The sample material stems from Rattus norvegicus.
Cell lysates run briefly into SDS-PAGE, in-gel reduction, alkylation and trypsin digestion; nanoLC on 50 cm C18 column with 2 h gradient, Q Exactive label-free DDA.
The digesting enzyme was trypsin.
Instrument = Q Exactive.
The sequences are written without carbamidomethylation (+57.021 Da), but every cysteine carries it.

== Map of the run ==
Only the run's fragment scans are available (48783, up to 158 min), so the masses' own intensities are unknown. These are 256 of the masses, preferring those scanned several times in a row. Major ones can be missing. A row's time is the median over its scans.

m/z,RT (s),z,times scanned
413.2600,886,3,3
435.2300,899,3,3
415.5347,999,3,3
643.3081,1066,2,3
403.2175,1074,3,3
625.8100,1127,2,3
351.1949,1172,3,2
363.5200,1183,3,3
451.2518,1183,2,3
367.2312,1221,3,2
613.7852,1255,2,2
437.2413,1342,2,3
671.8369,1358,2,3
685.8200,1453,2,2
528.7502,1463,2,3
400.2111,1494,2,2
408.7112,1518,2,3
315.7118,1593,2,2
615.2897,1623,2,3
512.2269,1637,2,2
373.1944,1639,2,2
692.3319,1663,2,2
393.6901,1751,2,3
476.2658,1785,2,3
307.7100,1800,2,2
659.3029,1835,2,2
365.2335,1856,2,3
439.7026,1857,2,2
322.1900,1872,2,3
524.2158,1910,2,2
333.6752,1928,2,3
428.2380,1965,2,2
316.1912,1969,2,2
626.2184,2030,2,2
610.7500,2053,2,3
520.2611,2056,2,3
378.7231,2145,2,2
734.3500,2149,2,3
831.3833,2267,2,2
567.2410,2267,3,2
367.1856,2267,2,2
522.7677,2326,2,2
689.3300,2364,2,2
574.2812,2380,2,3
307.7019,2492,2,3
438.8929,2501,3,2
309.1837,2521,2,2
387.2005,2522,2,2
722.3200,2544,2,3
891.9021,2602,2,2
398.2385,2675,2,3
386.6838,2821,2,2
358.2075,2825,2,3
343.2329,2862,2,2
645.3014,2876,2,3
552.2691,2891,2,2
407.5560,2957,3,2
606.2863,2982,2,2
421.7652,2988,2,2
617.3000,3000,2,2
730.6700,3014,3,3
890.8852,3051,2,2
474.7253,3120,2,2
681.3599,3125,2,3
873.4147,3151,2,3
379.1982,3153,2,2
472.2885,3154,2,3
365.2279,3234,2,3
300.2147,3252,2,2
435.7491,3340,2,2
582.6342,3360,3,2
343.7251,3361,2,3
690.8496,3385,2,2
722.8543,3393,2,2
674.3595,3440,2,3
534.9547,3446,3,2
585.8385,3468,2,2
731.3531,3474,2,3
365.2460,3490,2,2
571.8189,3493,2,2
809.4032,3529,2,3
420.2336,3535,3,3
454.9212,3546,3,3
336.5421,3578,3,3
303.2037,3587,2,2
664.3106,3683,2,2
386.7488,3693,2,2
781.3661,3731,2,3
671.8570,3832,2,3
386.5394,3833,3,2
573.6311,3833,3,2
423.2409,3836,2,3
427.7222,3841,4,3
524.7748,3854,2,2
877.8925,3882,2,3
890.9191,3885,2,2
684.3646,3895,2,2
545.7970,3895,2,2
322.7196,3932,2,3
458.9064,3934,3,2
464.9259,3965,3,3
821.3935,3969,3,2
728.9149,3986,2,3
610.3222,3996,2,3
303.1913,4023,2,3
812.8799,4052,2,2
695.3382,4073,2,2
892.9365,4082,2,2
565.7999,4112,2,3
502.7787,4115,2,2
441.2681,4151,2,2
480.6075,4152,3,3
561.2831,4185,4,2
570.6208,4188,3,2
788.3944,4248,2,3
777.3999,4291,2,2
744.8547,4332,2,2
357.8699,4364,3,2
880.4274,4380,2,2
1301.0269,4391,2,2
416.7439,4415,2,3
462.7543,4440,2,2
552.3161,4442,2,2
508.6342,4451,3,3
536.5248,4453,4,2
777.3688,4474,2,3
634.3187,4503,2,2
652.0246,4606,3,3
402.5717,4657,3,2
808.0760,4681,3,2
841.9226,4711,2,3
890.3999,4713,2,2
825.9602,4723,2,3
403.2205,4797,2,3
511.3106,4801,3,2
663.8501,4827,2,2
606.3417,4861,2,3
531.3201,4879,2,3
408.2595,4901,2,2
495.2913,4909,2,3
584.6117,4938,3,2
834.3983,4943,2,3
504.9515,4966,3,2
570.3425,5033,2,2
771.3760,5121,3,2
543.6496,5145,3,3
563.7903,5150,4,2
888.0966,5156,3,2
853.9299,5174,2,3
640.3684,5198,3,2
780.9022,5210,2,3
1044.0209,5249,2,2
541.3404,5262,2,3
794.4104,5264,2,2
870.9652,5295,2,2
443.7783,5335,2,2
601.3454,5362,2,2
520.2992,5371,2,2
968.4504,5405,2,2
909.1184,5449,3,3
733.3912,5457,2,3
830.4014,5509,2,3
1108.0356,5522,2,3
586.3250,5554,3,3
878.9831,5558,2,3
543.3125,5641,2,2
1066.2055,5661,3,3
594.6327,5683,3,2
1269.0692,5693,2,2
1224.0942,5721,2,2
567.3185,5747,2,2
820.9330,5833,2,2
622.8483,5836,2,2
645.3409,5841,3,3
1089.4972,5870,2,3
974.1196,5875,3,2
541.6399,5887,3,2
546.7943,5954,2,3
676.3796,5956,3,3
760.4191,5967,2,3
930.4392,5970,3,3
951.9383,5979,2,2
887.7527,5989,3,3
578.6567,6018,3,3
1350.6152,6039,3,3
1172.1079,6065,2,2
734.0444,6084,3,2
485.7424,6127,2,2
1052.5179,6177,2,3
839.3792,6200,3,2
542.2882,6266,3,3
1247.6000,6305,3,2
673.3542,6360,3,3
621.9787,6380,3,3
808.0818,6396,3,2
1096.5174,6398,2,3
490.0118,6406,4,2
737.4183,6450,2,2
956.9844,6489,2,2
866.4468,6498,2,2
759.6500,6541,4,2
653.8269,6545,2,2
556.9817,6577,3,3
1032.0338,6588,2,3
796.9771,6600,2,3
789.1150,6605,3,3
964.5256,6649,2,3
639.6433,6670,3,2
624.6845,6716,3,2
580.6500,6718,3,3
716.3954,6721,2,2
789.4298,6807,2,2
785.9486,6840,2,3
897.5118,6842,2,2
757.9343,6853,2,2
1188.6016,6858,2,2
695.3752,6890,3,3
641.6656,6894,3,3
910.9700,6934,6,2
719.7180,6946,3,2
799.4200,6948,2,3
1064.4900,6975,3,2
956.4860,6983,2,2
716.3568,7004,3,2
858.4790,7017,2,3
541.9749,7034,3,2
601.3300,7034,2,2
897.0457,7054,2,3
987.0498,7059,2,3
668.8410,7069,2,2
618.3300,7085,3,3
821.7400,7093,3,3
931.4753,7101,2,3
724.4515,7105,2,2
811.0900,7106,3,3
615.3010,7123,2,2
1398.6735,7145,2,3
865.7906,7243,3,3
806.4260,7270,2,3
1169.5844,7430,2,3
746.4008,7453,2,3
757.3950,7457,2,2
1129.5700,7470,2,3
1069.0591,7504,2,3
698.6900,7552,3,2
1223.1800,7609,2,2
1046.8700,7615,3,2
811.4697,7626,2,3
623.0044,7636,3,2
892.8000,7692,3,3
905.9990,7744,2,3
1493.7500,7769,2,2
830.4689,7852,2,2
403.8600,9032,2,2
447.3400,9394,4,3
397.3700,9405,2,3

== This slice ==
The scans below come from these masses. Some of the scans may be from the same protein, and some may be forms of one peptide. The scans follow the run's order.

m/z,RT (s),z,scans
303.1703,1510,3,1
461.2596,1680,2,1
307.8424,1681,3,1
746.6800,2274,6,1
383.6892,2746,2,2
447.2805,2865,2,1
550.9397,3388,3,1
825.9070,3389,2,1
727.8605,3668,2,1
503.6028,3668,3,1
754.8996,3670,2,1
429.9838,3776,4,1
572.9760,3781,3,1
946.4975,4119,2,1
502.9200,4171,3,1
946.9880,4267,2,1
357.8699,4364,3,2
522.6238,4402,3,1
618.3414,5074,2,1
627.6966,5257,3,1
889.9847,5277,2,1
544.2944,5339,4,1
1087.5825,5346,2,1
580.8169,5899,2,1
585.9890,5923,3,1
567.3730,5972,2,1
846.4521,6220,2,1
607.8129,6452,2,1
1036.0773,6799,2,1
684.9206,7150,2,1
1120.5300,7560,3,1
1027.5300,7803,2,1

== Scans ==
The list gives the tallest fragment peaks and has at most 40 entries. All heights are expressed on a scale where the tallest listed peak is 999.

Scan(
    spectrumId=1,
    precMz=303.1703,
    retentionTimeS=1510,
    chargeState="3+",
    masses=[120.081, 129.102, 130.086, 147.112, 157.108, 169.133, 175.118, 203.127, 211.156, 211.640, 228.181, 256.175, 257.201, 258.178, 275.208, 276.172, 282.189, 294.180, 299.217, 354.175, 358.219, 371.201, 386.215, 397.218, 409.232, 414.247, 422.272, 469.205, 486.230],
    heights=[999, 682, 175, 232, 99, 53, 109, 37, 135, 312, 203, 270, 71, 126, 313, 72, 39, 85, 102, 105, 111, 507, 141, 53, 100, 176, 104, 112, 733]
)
Peak annotations:
- y1 +K, 147.112
- y2 +K, 275.208
- y3 +F, 422.272
- y3^2, 211.640
- b2 +RV, 256.175
- b3 +D, 371.201
- b4 +D, 486.230
- y1-H2O, 129.102
- y1-NH3, 130.086
- y2-NH3, 258.178
- y3-NH3^2, 203.127
- b2-NH3^2, 120.081
- b3-NH3, 354.175
- b4-NH3, 469.205
- a2, 228.181
Putative peptide: RVDDFKK [0.99]

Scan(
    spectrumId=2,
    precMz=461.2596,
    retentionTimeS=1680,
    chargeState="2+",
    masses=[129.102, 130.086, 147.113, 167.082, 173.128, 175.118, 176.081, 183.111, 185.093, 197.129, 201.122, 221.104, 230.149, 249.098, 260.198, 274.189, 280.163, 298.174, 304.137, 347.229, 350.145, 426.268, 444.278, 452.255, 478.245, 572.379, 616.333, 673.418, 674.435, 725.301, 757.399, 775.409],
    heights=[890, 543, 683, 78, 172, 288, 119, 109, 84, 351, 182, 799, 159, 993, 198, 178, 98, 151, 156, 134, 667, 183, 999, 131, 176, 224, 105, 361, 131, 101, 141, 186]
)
Peak annotations:
- y1 +K, 147.113
- y2 +I, 260.198
- y4 +SP, 444.278
- b3 +KWY, 478.245
- b6 +SPI, 775.409
- y1-H2O, 129.102
- y1-NH3, 130.086
- y4-H2O, 426.268
- b6-H2O, 757.399
- precursor-H2O^2, 452.255
- int(SPI-H2O), 280.163
- int(SPI), 298.174
Putative peptide: KWYSPIK [0.50]

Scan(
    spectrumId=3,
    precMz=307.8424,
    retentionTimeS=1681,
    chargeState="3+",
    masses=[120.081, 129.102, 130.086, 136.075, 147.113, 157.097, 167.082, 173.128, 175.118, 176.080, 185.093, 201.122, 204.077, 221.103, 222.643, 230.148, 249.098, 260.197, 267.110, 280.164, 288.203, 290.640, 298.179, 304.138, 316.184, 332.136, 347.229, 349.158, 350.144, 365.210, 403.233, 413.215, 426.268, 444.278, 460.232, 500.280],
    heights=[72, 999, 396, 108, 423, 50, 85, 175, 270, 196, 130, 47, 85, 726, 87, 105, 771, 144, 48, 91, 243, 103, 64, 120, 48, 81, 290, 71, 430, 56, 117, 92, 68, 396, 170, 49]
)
Peak annotations:
- y1 +K, 147.113
- y2 +I, 260.197
- y4 +SP, 444.278
- y4^2, 222.643
- y1-H2O, 129.102
- y1-NH3, 130.086
- y4-H2O, 426.268
- b3-H2O, 460.232
- imm(Y), 136.075
Putative peptide: KWYSPIK [0.75]; else KWYPSIK [0.05]
The order of two neighbouring residues is in doubt.

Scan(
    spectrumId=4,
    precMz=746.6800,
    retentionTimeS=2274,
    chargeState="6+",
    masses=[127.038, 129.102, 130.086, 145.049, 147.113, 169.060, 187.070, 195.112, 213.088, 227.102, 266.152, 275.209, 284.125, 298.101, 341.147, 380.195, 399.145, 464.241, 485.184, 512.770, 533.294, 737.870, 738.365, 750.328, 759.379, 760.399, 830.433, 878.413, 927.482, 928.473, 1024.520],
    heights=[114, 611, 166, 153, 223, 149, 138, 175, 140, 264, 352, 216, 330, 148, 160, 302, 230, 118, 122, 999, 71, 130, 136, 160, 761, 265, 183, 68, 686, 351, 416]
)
Peak annotations: none
Putative peptide: no reliable match

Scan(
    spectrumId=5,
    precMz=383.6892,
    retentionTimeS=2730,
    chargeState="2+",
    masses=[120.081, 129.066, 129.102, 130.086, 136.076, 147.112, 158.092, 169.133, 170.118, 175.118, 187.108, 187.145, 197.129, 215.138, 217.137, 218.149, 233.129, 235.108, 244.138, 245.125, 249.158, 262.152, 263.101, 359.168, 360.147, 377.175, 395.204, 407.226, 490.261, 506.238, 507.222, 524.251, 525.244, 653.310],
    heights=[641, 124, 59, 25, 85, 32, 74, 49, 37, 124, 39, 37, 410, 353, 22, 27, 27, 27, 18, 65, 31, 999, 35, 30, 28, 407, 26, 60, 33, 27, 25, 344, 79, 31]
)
Peak annotations: none
Putative peptide: unassigned

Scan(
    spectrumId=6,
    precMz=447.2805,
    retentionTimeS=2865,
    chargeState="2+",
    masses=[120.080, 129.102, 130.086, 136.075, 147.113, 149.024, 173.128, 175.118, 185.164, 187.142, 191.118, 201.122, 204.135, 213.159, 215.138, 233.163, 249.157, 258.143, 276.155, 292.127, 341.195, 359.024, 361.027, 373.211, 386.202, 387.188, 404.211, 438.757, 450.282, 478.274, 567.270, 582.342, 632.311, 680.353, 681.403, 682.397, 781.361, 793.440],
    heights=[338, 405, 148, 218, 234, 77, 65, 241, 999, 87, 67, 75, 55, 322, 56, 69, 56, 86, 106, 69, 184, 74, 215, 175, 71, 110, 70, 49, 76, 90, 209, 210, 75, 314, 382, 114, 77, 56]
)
Peak annotations:
- y1 +K, 147.113
- y2 +G, 204.135
- y3 +H, 341.195
- y6 +GAL, 582.342
- y7 +V, 681.403
- b2 +LV, 213.159
- y1-H2O, 129.102
- y1-NH3, 130.086
- a2, 185.164
Putative peptide: LVVGALHGK [0.99]

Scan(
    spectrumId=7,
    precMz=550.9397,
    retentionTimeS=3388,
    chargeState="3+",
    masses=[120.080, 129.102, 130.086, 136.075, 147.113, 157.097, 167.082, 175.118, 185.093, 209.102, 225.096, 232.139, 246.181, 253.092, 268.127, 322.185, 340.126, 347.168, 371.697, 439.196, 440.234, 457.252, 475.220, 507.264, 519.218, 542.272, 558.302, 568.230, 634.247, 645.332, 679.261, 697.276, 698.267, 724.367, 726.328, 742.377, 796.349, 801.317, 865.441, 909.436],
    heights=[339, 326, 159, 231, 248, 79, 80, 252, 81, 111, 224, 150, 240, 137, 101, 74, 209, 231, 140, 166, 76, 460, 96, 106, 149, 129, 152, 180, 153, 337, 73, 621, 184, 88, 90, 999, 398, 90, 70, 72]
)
Peak annotations:
- y1 +R, 175.118
- y4 +PAN, 457.252
- y5 +T, 558.302
- y6 +S, 645.332
- y7 +P, 742.377
- y7^2, 371.697
- b2 +SH, 225.096
- b3 +D, 340.126
- b4 +V, 439.196
- b5 +E, 568.230
- b6 +E, 697.276
- b7 +V, 796.349
- b8 +L, 909.436
- y7-H2O, 724.367
- b6-H2O, 679.261
- int(PS-CO), 157.097
- int(PS-H2O), 167.082
- int(PS), 185.093
- int(HD), 253.092
Putative peptide: SHDVEEVLPSTPANR [0.99]

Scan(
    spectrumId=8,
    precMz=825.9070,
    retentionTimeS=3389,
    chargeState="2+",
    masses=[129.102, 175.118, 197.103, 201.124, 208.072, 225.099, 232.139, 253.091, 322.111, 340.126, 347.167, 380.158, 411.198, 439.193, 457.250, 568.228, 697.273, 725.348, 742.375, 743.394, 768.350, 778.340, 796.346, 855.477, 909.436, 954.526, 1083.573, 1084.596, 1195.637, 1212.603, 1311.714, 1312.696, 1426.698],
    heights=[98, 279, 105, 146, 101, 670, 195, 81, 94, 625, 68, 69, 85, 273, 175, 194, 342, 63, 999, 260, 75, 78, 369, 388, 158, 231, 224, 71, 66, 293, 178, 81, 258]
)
The same neutral mass as scan 7, at another charge and at about the same time. Recurring here: that scan's b4, b5, b6, b7, b8, y1, y4 and y7.
Peak annotations:
- y1 +R, 175.118
- y4 +PAN, 457.250
- y7 +PST, 742.375
- y8 +L, 855.477
- y9 +V, 954.526
- y10 +E, 1083.573
- y11 +E, 1212.603
- y12 +V, 1311.714
- y13 +D, 1426.698
- b2 +SH, 225.099
- b3 +D, 340.126
- b4 +V, 439.193
- b5 +E, 568.228
- b6 +E, 697.273
- b7 +V, 796.346
- b8 +L, 909.436
- y7-NH3, 725.348
- b3-H2O, 322.111
- b7-H2O, 778.340
- a2, 197.103
- a4, 411.198
- a7, 768.350
- int(HD), 253.091
Putative peptide: SHDVEEVLPSTPANR [0.99]

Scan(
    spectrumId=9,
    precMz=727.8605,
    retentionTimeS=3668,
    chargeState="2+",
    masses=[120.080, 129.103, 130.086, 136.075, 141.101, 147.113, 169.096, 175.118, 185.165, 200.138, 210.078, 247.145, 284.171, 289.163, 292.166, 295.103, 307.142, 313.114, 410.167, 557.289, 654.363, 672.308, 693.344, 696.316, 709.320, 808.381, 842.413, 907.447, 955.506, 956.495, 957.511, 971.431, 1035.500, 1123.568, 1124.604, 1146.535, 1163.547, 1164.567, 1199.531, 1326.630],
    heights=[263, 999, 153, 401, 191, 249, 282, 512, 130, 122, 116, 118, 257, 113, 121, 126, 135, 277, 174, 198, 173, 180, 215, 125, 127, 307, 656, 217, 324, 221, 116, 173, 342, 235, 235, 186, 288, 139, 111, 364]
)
Peak annotations:
- y1 +R, 175.118
- y5, 693.344
- y6 +D, 808.381
- y7 +V, 907.447
- y8 +Q, 1035.500
- y9 +Q, 1163.547
- y10 +Y, 1326.630
- b2 +KY, 292.166
- y9-NH3, 1146.535
- imm(F), 120.080
- imm(Y), 136.075
Putative peptide: KYQQVDEEFLR [0.90]

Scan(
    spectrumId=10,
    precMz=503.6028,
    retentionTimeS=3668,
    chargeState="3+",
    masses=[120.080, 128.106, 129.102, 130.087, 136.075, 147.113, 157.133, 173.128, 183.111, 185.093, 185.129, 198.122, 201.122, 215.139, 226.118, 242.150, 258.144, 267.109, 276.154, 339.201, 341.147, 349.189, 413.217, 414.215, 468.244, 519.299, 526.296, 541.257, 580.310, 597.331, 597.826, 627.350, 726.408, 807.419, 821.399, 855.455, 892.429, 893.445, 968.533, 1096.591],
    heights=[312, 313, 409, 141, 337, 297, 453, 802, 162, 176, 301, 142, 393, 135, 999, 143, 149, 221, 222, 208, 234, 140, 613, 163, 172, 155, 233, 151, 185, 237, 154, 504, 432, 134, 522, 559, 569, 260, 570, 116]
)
Peak annotations:
- y1 +K, 147.113
- y2 +E, 276.154
- y3 +H, 413.217
- y4 +L, 526.296
- y5 +T, 627.350
- y6 +V, 726.408
- y7 +E, 855.455
- y8 +L, 968.533
- y10^2 +PQ, 597.331
- b2 +VT, 201.122
- b5 +DPQ, 541.257
- b10, 1096.591
- y1-H2O, 129.102
- y1-NH3, 130.087
- y2-H2O, 258.144
- b2-H2O, 183.111
- a2, 173.128
- int(PQ-CO), 198.122
- int(TL), 215.139
- int(PQ), 226.118
- int(QL), 242.150
- int(HE), 267.109
- int(PQL), 339.201
- int(DPQ), 341.147
- int(PQLE), 468.244
Putative peptide: VTDPQLEVTLHEK [0.99]

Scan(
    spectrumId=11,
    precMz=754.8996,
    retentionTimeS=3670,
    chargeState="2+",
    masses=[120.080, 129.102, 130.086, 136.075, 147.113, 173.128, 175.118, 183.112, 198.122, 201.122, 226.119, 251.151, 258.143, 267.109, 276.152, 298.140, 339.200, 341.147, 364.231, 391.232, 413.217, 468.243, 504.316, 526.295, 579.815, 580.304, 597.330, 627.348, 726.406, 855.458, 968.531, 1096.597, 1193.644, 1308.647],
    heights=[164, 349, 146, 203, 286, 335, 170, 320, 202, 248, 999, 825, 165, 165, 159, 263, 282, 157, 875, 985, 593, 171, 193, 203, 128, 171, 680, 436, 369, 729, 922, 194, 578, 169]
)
Same neutral mass as scan 10, in a different charge state and at about the same time. The peaks in common include that scan's y2, y3, y4, y5, y6, y7, y8 and y10^2.
Peak annotations:
- y1 +K, 147.113
- y2 +E, 276.152
- y3 +H, 413.217
- y4 +L, 526.295
- y5 +T, 627.348
- y6 +V, 726.406
- y7 +E, 855.458
- y8 +L, 968.531
- y10 +PQ, 1193.644
- y10^2, 597.330
- b2 +VT, 201.122
- b10, 1096.597
- y1-H2O, 129.102
- y1-NH3, 130.086
- y2-H2O, 258.143
- b2-H2O, 183.112
- b3-H2O, 298.140
- a2, 173.128
- int(PQ-CO), 198.122
- int(PQ), 226.119
- int(LH), 251.151
- int(HE), 267.109
- int(PQL), 339.200
- int(PQLE), 468.243
Putative peptide: VTDPQLEVTLHEK [0.99]

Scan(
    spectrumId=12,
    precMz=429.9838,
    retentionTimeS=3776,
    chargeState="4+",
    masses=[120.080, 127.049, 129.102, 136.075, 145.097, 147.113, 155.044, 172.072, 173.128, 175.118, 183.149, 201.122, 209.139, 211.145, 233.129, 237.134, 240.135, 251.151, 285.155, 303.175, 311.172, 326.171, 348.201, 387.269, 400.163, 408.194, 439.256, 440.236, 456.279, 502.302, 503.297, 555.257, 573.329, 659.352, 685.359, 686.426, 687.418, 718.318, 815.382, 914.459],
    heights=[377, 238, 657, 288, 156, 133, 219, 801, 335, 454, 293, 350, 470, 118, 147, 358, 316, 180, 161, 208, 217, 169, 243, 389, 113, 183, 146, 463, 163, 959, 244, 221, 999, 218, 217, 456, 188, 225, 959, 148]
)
Peak annotations:
- y1 +R, 175.118
- y2 +Q, 303.175
- y3 +H, 440.236
- y4 +D, 555.257
- y5 +Y, 718.318
- y6 +P, 815.382
- y6^2, 408.194
- y7 +V, 914.459
- b4, 456.279
- b2-NH3, 211.145
- b3-NH3, 326.171
- b4-NH3, 439.256
- b10-NH3^2, 573.329
- int(PLH), 348.201
- imm(Y), 136.075
Putative peptide: KVDIPLHVPYDHQR [0.99]

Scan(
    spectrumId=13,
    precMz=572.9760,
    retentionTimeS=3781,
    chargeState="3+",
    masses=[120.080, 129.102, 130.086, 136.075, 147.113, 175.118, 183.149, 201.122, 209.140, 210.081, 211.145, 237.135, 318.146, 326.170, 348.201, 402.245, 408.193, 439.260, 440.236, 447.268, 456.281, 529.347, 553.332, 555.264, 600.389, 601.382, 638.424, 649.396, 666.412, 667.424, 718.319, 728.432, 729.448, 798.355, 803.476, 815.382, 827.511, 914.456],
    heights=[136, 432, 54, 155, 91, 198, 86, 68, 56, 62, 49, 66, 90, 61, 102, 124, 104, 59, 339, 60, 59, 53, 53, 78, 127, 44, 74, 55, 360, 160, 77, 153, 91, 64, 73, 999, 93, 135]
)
The same neutral mass as scan 12, at another charge and at about the same time. Shared peaks include scan 12's b4, y1, y3, y4, y5, y6, y6^2 and y7.
Peak annotations:
- y1 +R, 175.118
- y3 +HQ, 440.236
- y4 +D, 555.264
- y5 +Y, 718.319
- y6 +P, 815.382
- y6^2, 408.193
- y7 +V, 914.456
- b4, 456.281
- b5 +P, 553.332
- b6 +L, 666.412
- b7 +H, 803.476
- b7^2, 402.245
- y6-NH3, 798.355
- b2-NH3, 211.145
- b3-NH3, 326.170
- b4-NH3, 439.260
- b6-NH3, 649.396
- a6, 638.424
- int(HV-CO), 209.140
- int(HV), 237.135
- int(PLH), 348.201
- int(PLHV), 447.268
- imm(Y), 136.075
Putative peptide: KVDIPLHVPYDHQR [0.99]

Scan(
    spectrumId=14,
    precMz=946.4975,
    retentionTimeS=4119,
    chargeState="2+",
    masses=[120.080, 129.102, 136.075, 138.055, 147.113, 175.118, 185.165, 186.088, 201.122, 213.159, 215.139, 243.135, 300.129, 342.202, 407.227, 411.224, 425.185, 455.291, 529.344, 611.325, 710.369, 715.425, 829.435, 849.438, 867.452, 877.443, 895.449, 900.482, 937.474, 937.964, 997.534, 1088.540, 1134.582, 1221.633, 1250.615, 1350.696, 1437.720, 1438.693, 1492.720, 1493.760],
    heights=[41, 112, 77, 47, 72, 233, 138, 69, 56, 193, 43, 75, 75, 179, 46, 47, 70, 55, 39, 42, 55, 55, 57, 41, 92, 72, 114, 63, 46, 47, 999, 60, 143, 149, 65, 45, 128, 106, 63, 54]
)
Peak annotations:
- y1 +R, 175.118
- y4 +QIL, 529.344
- y8, 900.482
- y9 +P, 997.534
- y10 +H, 1134.582
- y11 +S, 1221.633
- y11^2, 611.325
- y12 +E, 1350.696
- y13 +S, 1437.720
- b2 +VL, 213.159
- b3 +E, 342.202
- b4 +L, 455.291
- b8, 895.449
- b8-H2O, 877.443
- a2, 185.165
- a8, 867.452
- precursor-H2O^2, 937.474
- int(AN), 186.088
- int(LS), 201.122
- int(LE-CO), 215.139
- int(LE), 243.135
Putative peptide: VLELSESHPANGEQILR [0.99]

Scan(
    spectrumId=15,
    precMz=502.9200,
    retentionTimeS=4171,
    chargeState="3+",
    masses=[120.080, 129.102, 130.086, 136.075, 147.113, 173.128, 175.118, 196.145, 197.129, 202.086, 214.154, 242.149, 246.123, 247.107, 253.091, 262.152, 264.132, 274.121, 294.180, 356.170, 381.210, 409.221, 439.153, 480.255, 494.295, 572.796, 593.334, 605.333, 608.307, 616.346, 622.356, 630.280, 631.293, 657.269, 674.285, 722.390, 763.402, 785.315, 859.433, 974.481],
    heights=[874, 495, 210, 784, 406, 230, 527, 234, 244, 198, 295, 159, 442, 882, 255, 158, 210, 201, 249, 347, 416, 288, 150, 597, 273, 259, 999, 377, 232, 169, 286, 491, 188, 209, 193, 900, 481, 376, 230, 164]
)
Peak annotations:
- y1 +K, 147.113
- y2 +F, 294.180
- y3 +S, 381.210
- y4 +L, 494.295
- y5 +Q, 622.356
- b3 +AFH, 356.170
- b6 +ADD, 657.269
- b7 +Q, 785.315
- y1-H2O, 129.102
- y1-NH3, 130.086
- y5-NH3, 605.333
- int(HADD), 439.153
- imm(F), 120.080
Putative peptide: AFHADDQVQLSFK picked at isotope +1 [0.99]

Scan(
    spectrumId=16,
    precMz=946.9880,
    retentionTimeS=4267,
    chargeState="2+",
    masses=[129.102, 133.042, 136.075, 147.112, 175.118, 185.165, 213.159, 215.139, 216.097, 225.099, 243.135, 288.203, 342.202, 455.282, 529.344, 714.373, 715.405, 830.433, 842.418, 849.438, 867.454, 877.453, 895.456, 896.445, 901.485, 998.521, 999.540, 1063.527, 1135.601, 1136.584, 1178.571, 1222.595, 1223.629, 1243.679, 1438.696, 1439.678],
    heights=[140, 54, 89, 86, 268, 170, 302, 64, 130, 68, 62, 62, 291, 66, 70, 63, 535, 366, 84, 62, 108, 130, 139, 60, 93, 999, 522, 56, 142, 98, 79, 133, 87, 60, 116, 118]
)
Relative to scan 14, the neutral mass is about 0.98 Da heavier. Recurring here: scan 14's b2, b3, b4, b8, y1 and y4. Shifted by that mass: scan 14's y9 to 998.521, y11 to 1222.595, y13 to 1438.696.
Peak annotations:
- y1 +R, 175.118
- y2 +L, 288.203
- y4 +QI, 529.344
- y6 +GE, 715.405
- y7 +N(deam), 830.433
- y8 +A, 901.485
- y9 +P, 998.521
- y10 +H, 1135.601
- y11 +S, 1222.595
- y13 +SE, 1438.696
- b2 +VL, 213.159
- b3 +E, 342.202
- b4 +L, 455.282
- b8, 895.456
- b10 +PA, 1063.527
- b11 +N(deam), 1178.571
- b8-H2O, 877.453
- a2, 185.165
- a8, 867.454
- int(SH), 225.099
Putative peptide: VLELSESHPAN(deam)GEQILR [0.99]

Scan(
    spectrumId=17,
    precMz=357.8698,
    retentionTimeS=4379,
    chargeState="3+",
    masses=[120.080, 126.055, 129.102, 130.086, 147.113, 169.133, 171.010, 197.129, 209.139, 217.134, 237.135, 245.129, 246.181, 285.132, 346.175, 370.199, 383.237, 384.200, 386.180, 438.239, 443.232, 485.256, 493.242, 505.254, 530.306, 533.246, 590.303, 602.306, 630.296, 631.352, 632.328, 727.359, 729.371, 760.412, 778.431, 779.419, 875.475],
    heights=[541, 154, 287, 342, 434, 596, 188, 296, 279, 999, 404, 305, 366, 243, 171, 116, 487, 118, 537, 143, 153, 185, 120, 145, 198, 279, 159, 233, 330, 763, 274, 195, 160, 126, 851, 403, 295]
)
Peak annotations:
- y1 +K, 147.113
- y2 +V, 246.181
- y3 +H, 383.237
- y4 +F, 530.306
- y5 +T, 631.352
- y6 +F, 778.431
- y7 +P, 875.475
- y7^2, 438.239
- b2 +VP, 197.129
- y1-H2O, 129.102
- y1-NH3, 130.086
- y6-H2O, 760.412
- a2, 169.133
- int(HV-CO), 209.139
- int(PF-CO), 217.134
- int(HV), 237.135
- int(PF), 245.129
- int(FH), 285.132
- int(PFT), 346.175
- int(FHV), 384.200
- int(TFH), 386.180
- int(PFTF), 493.242
- int(FTFH), 533.246
- int(PPFTFH), 727.359
- int(PFTFHV), 729.371
- imm(F), 120.080
Putative peptide: VPPFTFHVK [0.99]

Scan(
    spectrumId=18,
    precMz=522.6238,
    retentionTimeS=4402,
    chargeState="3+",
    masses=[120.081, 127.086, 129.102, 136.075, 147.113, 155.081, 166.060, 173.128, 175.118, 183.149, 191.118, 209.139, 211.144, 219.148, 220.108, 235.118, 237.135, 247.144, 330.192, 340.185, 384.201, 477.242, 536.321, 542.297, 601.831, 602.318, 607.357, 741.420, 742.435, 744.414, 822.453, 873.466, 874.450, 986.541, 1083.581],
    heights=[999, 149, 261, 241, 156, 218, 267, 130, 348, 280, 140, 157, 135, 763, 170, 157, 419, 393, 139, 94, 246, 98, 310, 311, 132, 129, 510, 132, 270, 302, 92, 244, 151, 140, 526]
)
Peak annotations:
- y1 +R, 175.118
- y4 +TFL, 536.321
- y5 +A, 607.357
- y6 +H, 744.414
- y7 +E, 873.466
- y8 +L, 986.541
- y9 +P, 1083.581
- y9^2, 542.297
- b2 +VF, 247.144
- b7, 822.453
- y10-H2O^2, 601.831
- y10-NH3^2, 602.318
- a2, 219.148
- int(PL-CO), 183.149
- int(VH-CO), 209.139
- int(PL), 211.144
- int(HP), 235.118
- int(VH), 237.135
- int(PLE), 340.185
- int(FVH), 384.201
- int(HPLE), 477.242
- imm(F), 120.081
Putative peptide: VFVHPLEHATFLR [0.99]

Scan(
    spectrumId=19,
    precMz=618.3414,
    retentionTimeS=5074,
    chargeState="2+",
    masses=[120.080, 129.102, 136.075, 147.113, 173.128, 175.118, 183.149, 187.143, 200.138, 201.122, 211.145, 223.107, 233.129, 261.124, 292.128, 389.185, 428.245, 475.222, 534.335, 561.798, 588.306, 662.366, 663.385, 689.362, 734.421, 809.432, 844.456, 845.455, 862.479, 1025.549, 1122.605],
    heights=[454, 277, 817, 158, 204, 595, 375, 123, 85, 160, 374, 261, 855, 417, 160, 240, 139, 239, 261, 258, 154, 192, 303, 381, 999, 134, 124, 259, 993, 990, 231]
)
Peak annotations:
- y1 +R, 175.118
- y4 +FLV, 534.335
- y5 +E, 663.385
- y6 +A, 734.421
- y7 +Q, 862.479
- y8 +Y, 1025.549
- y9 +P, 1122.605
- y9^2, 561.798
- b2 +LP, 211.145
- y7-H2O, 844.456
- y7-NH3, 845.455
- a2, 183.149
- int(PY-CO), 233.129
- int(PY), 261.124
- int(YQ), 292.128
- int(PYQ), 389.185
- imm(F), 120.080
- imm(Y), 136.075
Putative peptide: LPYQAEFLVR [0.99]

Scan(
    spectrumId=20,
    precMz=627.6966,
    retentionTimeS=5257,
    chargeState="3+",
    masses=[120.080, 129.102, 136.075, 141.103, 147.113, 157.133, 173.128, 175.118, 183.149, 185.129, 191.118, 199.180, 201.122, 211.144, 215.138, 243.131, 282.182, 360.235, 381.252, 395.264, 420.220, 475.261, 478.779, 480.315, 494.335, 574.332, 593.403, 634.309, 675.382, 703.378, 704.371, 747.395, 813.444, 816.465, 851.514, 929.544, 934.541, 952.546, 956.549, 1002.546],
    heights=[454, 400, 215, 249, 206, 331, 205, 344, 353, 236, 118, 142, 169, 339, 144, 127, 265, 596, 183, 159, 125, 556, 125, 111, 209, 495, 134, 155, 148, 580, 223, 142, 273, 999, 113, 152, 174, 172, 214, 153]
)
Peak annotations:
- y1 +R, 175.118
- y3 +GK, 360.235
- y4 +N(deam), 475.261
- y5 +V, 574.332
- y6 +E, 703.378
- y7 +I, 816.465
- y8 +I, 929.544
- b2 +LP, 211.144
- b4 +LA, 395.264
- b5 +V, 494.335
- b6 +V, 593.403
- b9 +GSN, 851.514
- b10 +T, 952.546
- b10-H2O, 934.541
- a2, 183.149
- int(LA-CO), 157.133
- int(LA), 185.129
- int(TI), 215.138
- int(PLA), 282.182
- int(PLAV), 381.252
Putative peptide: LPLAVVGSNTIIEVN(deam)GKR [0.25]

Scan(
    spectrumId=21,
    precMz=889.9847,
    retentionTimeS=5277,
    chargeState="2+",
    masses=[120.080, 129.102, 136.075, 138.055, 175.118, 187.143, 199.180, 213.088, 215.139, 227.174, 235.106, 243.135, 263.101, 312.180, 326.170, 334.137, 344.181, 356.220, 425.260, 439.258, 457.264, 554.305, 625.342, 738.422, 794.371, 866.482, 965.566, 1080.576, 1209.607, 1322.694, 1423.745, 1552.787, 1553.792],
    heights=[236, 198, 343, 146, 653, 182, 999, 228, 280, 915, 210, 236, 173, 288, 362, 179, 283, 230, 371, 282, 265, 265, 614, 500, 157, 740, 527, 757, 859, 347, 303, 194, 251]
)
Peak annotations:
- y1 +R, 175.118
- y2 +H, 312.180
- y3 +L, 425.260
- y4 +E, 554.305
- y5 +A, 625.342
- y6 +I, 738.422
- y7 +Q, 866.482
- y8 +V, 965.566
- y9 +D, 1080.576
- y10 +E, 1209.607
- y11 +L, 1322.694
- y12 +T, 1423.745
- y13 +E, 1552.787
- b2 +LL, 227.174
- b3 +E, 356.220
- b4 +T, 457.264
- b4-H2O, 439.258
- a2, 199.180
- int(TL-CO), 187.143
- int(TL), 215.139
- int(LE), 243.135
- int(LET-H2O), 326.170
- int(LET), 344.181
- y13 M+1, 1553.792
Putative peptide: LLETLEDVQIAELHR [0.99]

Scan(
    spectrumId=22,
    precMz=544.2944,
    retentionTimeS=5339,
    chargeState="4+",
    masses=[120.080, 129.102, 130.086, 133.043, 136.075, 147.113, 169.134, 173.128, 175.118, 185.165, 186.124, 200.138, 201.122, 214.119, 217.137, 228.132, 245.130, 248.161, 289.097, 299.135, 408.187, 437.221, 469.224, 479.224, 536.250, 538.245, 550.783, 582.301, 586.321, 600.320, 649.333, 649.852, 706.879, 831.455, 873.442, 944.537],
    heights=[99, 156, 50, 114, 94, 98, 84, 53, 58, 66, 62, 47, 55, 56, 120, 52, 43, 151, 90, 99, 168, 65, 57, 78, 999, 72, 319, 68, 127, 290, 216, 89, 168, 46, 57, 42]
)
Peak annotations:
- y1 +K, 147.113
- y2 +T, 248.161
- y3 +C, 408.187
- y4 +A, 479.224
- y5 +G, 536.250
- y6 +L, 649.333
- b2 +IM, 245.130
- b4 +SH, 469.224
- b5 +L, 582.301
- b8 +GPH, 873.442
- b8^2, 437.221
- b10^2 +LN, 550.783
- b11^2 +V, 600.320
- b12^2 +V, 649.852
- b13^2 +N, 706.879
- y1-H2O, 129.102
- y1-NH3, 130.086
- y11-NH3^2, 586.321
- a2, 217.137
- int(NV-CO), 186.124
- int(LN-CO), 200.138
- int(NV), 214.119
- int(LN), 228.132
- int(GAC), 289.097
- imm(C(cam)), 133.043
Putative peptide: IMSHLGPHLNVVNLLGACTK [0.99]

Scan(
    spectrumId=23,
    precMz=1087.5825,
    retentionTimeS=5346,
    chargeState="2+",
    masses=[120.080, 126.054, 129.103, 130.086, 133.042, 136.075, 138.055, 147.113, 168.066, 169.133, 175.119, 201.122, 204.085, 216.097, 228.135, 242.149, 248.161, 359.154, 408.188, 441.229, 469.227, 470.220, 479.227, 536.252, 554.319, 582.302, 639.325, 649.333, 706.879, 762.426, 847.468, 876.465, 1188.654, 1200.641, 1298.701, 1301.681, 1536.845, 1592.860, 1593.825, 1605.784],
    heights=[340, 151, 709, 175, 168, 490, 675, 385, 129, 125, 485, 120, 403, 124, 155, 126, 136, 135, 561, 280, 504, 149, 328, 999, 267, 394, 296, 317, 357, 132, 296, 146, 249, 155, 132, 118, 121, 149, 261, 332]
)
Same neutral mass as scan 22, at another charge and at about the same time. Shared peaks include that scan's b5, b13^2, y1, y2, y3, y4, y5 and y6.
Peak annotations:
- y1 +K, 147.113
- y2 +T, 248.161
- y3 +C, 408.188
- y4 +A, 479.227
- y5 +G, 536.252
- y6 +L, 649.333
- y7 +L, 762.426
- y8 +N, 876.465
- y11 +NVV, 1188.654
- y15, 1592.860
- b4, 469.227
- b5 +L, 582.302
- b6 +G, 639.325
- b12, 1298.701
- b13^2 +N, 706.879
- y1-H2O, 129.103
- y1-NH3, 130.086
- a4, 441.229
- int(LN), 228.135
- int(LGA), 242.149
- imm(C(cam)), 133.042
Putative peptide: IMSHLGPHLNVVNLLGACTK [0.99]

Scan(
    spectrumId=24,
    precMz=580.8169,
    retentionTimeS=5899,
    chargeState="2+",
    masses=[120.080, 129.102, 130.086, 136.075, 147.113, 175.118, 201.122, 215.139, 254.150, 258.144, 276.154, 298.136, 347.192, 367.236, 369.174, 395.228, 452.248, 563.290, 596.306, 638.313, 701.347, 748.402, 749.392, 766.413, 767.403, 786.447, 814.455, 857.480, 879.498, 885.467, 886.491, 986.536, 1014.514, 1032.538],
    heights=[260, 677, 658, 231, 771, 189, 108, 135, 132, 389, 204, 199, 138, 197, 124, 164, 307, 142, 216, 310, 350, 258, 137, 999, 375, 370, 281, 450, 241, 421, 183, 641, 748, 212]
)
Peak annotations: none
Putative peptide: no confident match

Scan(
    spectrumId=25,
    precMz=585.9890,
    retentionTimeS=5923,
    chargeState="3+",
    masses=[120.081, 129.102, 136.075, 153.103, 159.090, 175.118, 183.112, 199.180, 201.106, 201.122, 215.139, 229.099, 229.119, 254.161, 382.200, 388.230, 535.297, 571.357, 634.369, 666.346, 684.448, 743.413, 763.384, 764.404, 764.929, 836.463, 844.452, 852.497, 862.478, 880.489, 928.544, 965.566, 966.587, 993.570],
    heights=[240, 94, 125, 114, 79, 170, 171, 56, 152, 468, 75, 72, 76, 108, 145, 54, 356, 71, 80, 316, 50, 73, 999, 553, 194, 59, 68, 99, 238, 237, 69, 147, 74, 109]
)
Peak annotations:
- y1 +R, 175.118
- y3 +NV, 388.230
- y4 +F, 535.297
- y5 +M, 666.346
- y6 +P, 763.384
- y6^2, 382.200
- b2 +EV, 229.119
- b8, 880.489
- b9 +L, 993.570
- b8-H2O, 862.478
- a2, 201.122
- a8, 852.497
- int(PM-CO), 201.106
- int(TL), 215.139
- int(PM), 229.099
- int(PR), 254.161
- imm(F), 120.081
Putative peptide: EVPRPLSTLPMFNVR [0.99]

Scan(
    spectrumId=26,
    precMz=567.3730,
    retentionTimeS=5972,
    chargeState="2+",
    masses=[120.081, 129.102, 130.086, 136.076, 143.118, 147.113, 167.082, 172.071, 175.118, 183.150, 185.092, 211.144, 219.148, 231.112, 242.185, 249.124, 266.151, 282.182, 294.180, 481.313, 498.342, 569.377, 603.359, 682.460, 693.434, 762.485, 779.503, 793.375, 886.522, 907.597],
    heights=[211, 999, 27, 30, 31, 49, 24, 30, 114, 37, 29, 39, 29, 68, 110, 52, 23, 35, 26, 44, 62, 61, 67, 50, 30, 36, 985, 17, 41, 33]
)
Peak annotations:
- y1 +R, 175.118
- y4 +PLL, 498.342
- y5 +A, 569.377
- y6 +L, 682.460
- y7 +P, 779.503
- y8 +K, 907.597
- y4-NH3, 481.313
- y7-NH3, 762.485
- int(PL-CO), 183.150
- int(PL), 211.144
- int(LK), 242.185
- int(PLA), 282.182
Putative peptide: (ac)-ALKPLAPLLR [0.99]

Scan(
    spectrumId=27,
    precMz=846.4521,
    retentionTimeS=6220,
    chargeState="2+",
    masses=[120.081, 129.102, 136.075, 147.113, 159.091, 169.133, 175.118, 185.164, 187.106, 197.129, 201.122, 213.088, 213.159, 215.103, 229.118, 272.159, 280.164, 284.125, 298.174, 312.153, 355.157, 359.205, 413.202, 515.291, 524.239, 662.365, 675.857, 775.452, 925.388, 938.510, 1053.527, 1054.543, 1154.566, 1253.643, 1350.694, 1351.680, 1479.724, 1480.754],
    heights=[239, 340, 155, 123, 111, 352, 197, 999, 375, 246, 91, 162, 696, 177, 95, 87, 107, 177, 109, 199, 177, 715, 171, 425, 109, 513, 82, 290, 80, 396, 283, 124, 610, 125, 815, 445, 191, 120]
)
Peak annotations:
- y1 +R, 175.118
- y3 +PS, 359.205
- y5 +GV, 515.291
- y6 +F, 662.365
- y7 +L, 775.452
- y8 +Y, 938.510
- y9 +D, 1053.527
- y10 +T, 1154.566
- y11 +V, 1253.643
- y12 +P, 1350.694
- y12^2, 675.857
- y13 +E, 1479.724
- b2 +LV, 213.159
- a2, 185.164
- int(PV-CO), 169.133
- int(PV), 197.129
- int(VT), 201.122
- int(VE), 229.118
- int(PVT-H2O), 280.164
- int(PVT), 298.174
- int(PVTD), 413.202
- imm(F), 120.081
- imm(Y), 136.075
Putative peptide: LVEPVTDYLFGVPSR [0.99]

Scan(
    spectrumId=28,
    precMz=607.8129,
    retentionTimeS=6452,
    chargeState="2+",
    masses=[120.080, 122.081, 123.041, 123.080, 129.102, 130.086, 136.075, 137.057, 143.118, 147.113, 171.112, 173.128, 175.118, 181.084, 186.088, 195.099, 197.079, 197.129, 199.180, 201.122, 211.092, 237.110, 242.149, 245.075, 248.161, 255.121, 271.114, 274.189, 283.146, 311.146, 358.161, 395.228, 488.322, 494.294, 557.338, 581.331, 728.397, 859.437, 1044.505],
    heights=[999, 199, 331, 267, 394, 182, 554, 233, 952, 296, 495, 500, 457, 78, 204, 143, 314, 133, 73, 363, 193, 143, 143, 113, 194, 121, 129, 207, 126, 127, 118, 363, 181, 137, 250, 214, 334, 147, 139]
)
Peak annotations:
- y1 +K, 147.113
- y2 +T, 248.161
- y3 +F, 395.228
- y4 +V, 494.294
- y5 +S, 581.331
- y6 +F, 728.397
- y7 +M, 859.437
- y9 +AN, 1044.505
- b2 +GL, 171.112
- b3 +A, 242.149
- y1-H2O, 129.102
- y1-NH3, 130.086
- a2, 143.118
- int(AN), 186.088
- imm(F), 120.080
Putative peptide: GLANMFSVFTK [0.99]

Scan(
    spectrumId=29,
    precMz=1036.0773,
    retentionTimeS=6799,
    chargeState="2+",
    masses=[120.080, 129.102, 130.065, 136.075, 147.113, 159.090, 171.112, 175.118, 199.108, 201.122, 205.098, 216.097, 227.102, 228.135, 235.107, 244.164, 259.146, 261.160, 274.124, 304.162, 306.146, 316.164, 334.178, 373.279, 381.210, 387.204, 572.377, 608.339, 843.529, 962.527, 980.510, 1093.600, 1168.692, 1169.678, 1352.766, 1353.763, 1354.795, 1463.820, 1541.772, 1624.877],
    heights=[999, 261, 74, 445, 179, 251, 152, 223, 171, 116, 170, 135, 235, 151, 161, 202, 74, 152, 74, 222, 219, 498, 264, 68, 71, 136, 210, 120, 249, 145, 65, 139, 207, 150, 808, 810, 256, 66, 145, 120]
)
Peak annotations:
- y1 +K, 147.113
- y3 +LL, 373.279
- y5 +AQ, 572.377
- y8 +TAV, 843.529
- y11 +PEV, 1168.692
- y13 +PS, 1352.766
- y16 +GSQ, 1624.877
- b3 +VSF, 334.178
- y1-H2O, 129.102
- y14-NH3, 1463.820
- b3-H2O, 316.164
- imm(F), 120.080
- y13 M+1, 1353.763
Putative peptide: VSFLGSQPSPEVTAVAQLLK [0.90]

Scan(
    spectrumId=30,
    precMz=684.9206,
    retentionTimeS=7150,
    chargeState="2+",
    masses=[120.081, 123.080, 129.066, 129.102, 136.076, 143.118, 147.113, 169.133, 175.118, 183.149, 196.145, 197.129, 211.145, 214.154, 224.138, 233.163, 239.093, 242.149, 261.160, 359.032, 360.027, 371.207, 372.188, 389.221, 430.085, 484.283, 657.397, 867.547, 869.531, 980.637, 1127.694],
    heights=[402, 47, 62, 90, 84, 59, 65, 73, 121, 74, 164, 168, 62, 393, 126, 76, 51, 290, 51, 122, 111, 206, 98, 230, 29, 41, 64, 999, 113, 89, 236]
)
Peak annotations:
- y1 +R, 175.118
- y6, 657.397
- y8 +PI, 867.547
- y9 +I, 980.637
- y10 +F, 1127.694
- b2 +QI, 242.149
- b3 +F, 389.221
- b2-H2O, 224.138
- b3-H2O, 371.207
- b3-NH3, 372.188
- b4-H2O, 484.283
- a2, 214.154
- int(IP-CO), 183.149
- int(IP), 211.145
- int(IF-CO), 233.163
- int(IF), 261.160
- imm(F), 120.081
Putative peptide: QIFIPILQGLAR [0.90]

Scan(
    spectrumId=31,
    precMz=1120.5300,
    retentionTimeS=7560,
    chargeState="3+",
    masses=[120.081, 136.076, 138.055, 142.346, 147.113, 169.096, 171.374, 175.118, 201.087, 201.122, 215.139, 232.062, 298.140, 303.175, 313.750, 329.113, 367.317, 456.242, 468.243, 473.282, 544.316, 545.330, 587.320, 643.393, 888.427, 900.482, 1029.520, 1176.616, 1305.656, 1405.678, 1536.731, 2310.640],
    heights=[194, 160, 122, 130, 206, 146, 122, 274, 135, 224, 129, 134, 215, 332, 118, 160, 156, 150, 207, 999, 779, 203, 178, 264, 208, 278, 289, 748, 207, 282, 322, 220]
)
Peak annotations:
- y1 +R, 175.118
- y2 +Q, 303.175
- y4 +GL, 473.282
- y5 +A, 544.316
- y6 +V, 643.393
- y8 +QE, 900.482
- y9 +E, 1029.520
- y12 +TQF, 1405.678
- y13 +M, 1536.731
- b8, 888.427
- a2, 215.139
- int(EA), 201.087
- int(SL), 201.122
- imm(F), 120.081
Putative peptide: LESTENTLQEATSSMSLMTQFEQEVAGLQR picked at isotope +1 [0.85]

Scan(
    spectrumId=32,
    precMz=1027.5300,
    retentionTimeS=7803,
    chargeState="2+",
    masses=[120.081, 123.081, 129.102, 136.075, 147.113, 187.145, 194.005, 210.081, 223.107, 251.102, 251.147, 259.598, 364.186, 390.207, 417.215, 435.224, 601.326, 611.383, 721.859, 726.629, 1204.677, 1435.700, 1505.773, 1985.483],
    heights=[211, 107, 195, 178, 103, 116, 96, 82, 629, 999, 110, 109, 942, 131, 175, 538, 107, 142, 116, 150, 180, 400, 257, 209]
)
Peak annotations:
- y1 +K, 147.113
- y5, 611.383
- y13, 1505.773
- b2 +SY, 251.102
- b3 +L, 364.186
- b4 +A, 435.224
- y1-H2O, 129.102
- b4-H2O, 417.215
- b6-H2O, 601.326
- a2, 223.107
- imm(F), 120.081
- imm(Y), 136.075
Putative peptide: SYLALATETVDMFHLLTK picked at isotope +1 [0.90]

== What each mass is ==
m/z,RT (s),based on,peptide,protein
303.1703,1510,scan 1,RVDDFKK,Cavin1
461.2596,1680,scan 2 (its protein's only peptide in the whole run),KWYSPIK (only a guess),"Antxr1, if the peptide is right (rests on one peptide)"
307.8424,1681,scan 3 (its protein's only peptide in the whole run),KWYSPIK (uncertain),"Antxr1, if the peptide is right (rests on one peptide)"
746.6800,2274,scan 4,unknown,-
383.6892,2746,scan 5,unknown,-
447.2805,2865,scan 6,LVVGALHGK,Commd5
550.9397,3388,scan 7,SHDVEEVLPSTPANR,Sgca
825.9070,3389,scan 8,SHDVEEVLPSTPANR,Sgca
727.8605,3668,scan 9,KYQQVDEEFLR,Pdgfrb
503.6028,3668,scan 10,VTDPQLEVTLHEK,Pdgfrb
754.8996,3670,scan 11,VTDPQLEVTLHEK,Pdgfrb
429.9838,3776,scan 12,KVDIPLHVPYDHQR,Pdgfrb
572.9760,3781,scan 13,KVDIPLHVPYDHQR,Pdgfrb
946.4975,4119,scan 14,VLELSESHPANGEQILR,Pdgfrb
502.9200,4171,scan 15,AFHADDQVQLSFK picked at isotope +1,Pdgfrb
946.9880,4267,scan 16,VLELSESHPAN(deam)GEQILR,Pdgfrb
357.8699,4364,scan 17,VPPFTFHVK,Cavin1
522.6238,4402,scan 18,VFVHPLEHATFLR,Sgca
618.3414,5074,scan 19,LPYQAEFLVR,Sgca
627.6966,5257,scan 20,LPLAVVGSNTIIEVN(deam)GKR (only a guess),"Septin7, if the peptide is right"
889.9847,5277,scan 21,LLETLEDVQIAELHR,Pdgfrb
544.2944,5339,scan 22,IMSHLGPHLNVVNLLGACTK,Pdgfrb
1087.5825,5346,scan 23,IMSHLGPHLNVVNLLGACTK,Pdgfrb
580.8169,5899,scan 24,unknown,-
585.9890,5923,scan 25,EVPRPLSTLPMFNVR,Sgca
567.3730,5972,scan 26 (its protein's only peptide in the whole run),(ac)-ALKPLAPLLR,Asmtl (rests on one peptide)
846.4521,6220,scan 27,LVEPVTDYLFGVPSR,Pdgfrb
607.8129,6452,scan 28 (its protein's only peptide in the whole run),GLANMFSVFTK,Tnfaip2 (rests on one peptide)
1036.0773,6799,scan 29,VSFLGSQPSPEVTAVAQLLK,Commd5
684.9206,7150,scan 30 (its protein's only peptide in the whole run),QIFIPILQGLAR,Ube4b (rests on one peptide)
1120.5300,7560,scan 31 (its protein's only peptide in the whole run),LESTENTLQEATSSMSLMTQFEQEVAGLQR picked at isotope +1,Ikbip (rests on one peptide)
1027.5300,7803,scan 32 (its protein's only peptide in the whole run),SYLALATETVDMFHLLTK picked at isotope +1,Ube4b (rests on one peptide)

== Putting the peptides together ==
- Scans 1 and 17: 2 peptides of Caveolae-associated protein 1 (Cavin1, P85125). These scans cover residues 230-236 and 320-328 of its 392 residues.
- Scans 6 and 29: 2 peptides of COMM domain-containing protein 5 (Commd5, Q9ERR2). These scans cover residues 22-41 and 54-62 of its 224 residues.
- Scans 7, 8, 18, 19 and 25: 4 peptides of Sarcoglycan, alpha (Sgca, A0ABK0LH10). These scans cover residues 28-40, 155-179 and 375-389 of its 410 residues.
- Scans 9, 10, 11, 12, 13, 14, 15, 16, 21, 22, 23 and 27: 8 peptides of Platelet-derived growth factor receptor beta (Pdgfrb, Q05030). These scans cover residues 150-176, 256-270, 317-331, 397-409, 418-434, 653-672 and 968-978 of its 1097 residues.
- Scans 30 and 32: 2 peptides of Ubiquitin conjugation factor E4 (Ube4b, A0A8I6GAW9). These scans cover residues 604-615 and 1171-1188 of its 1388 residues.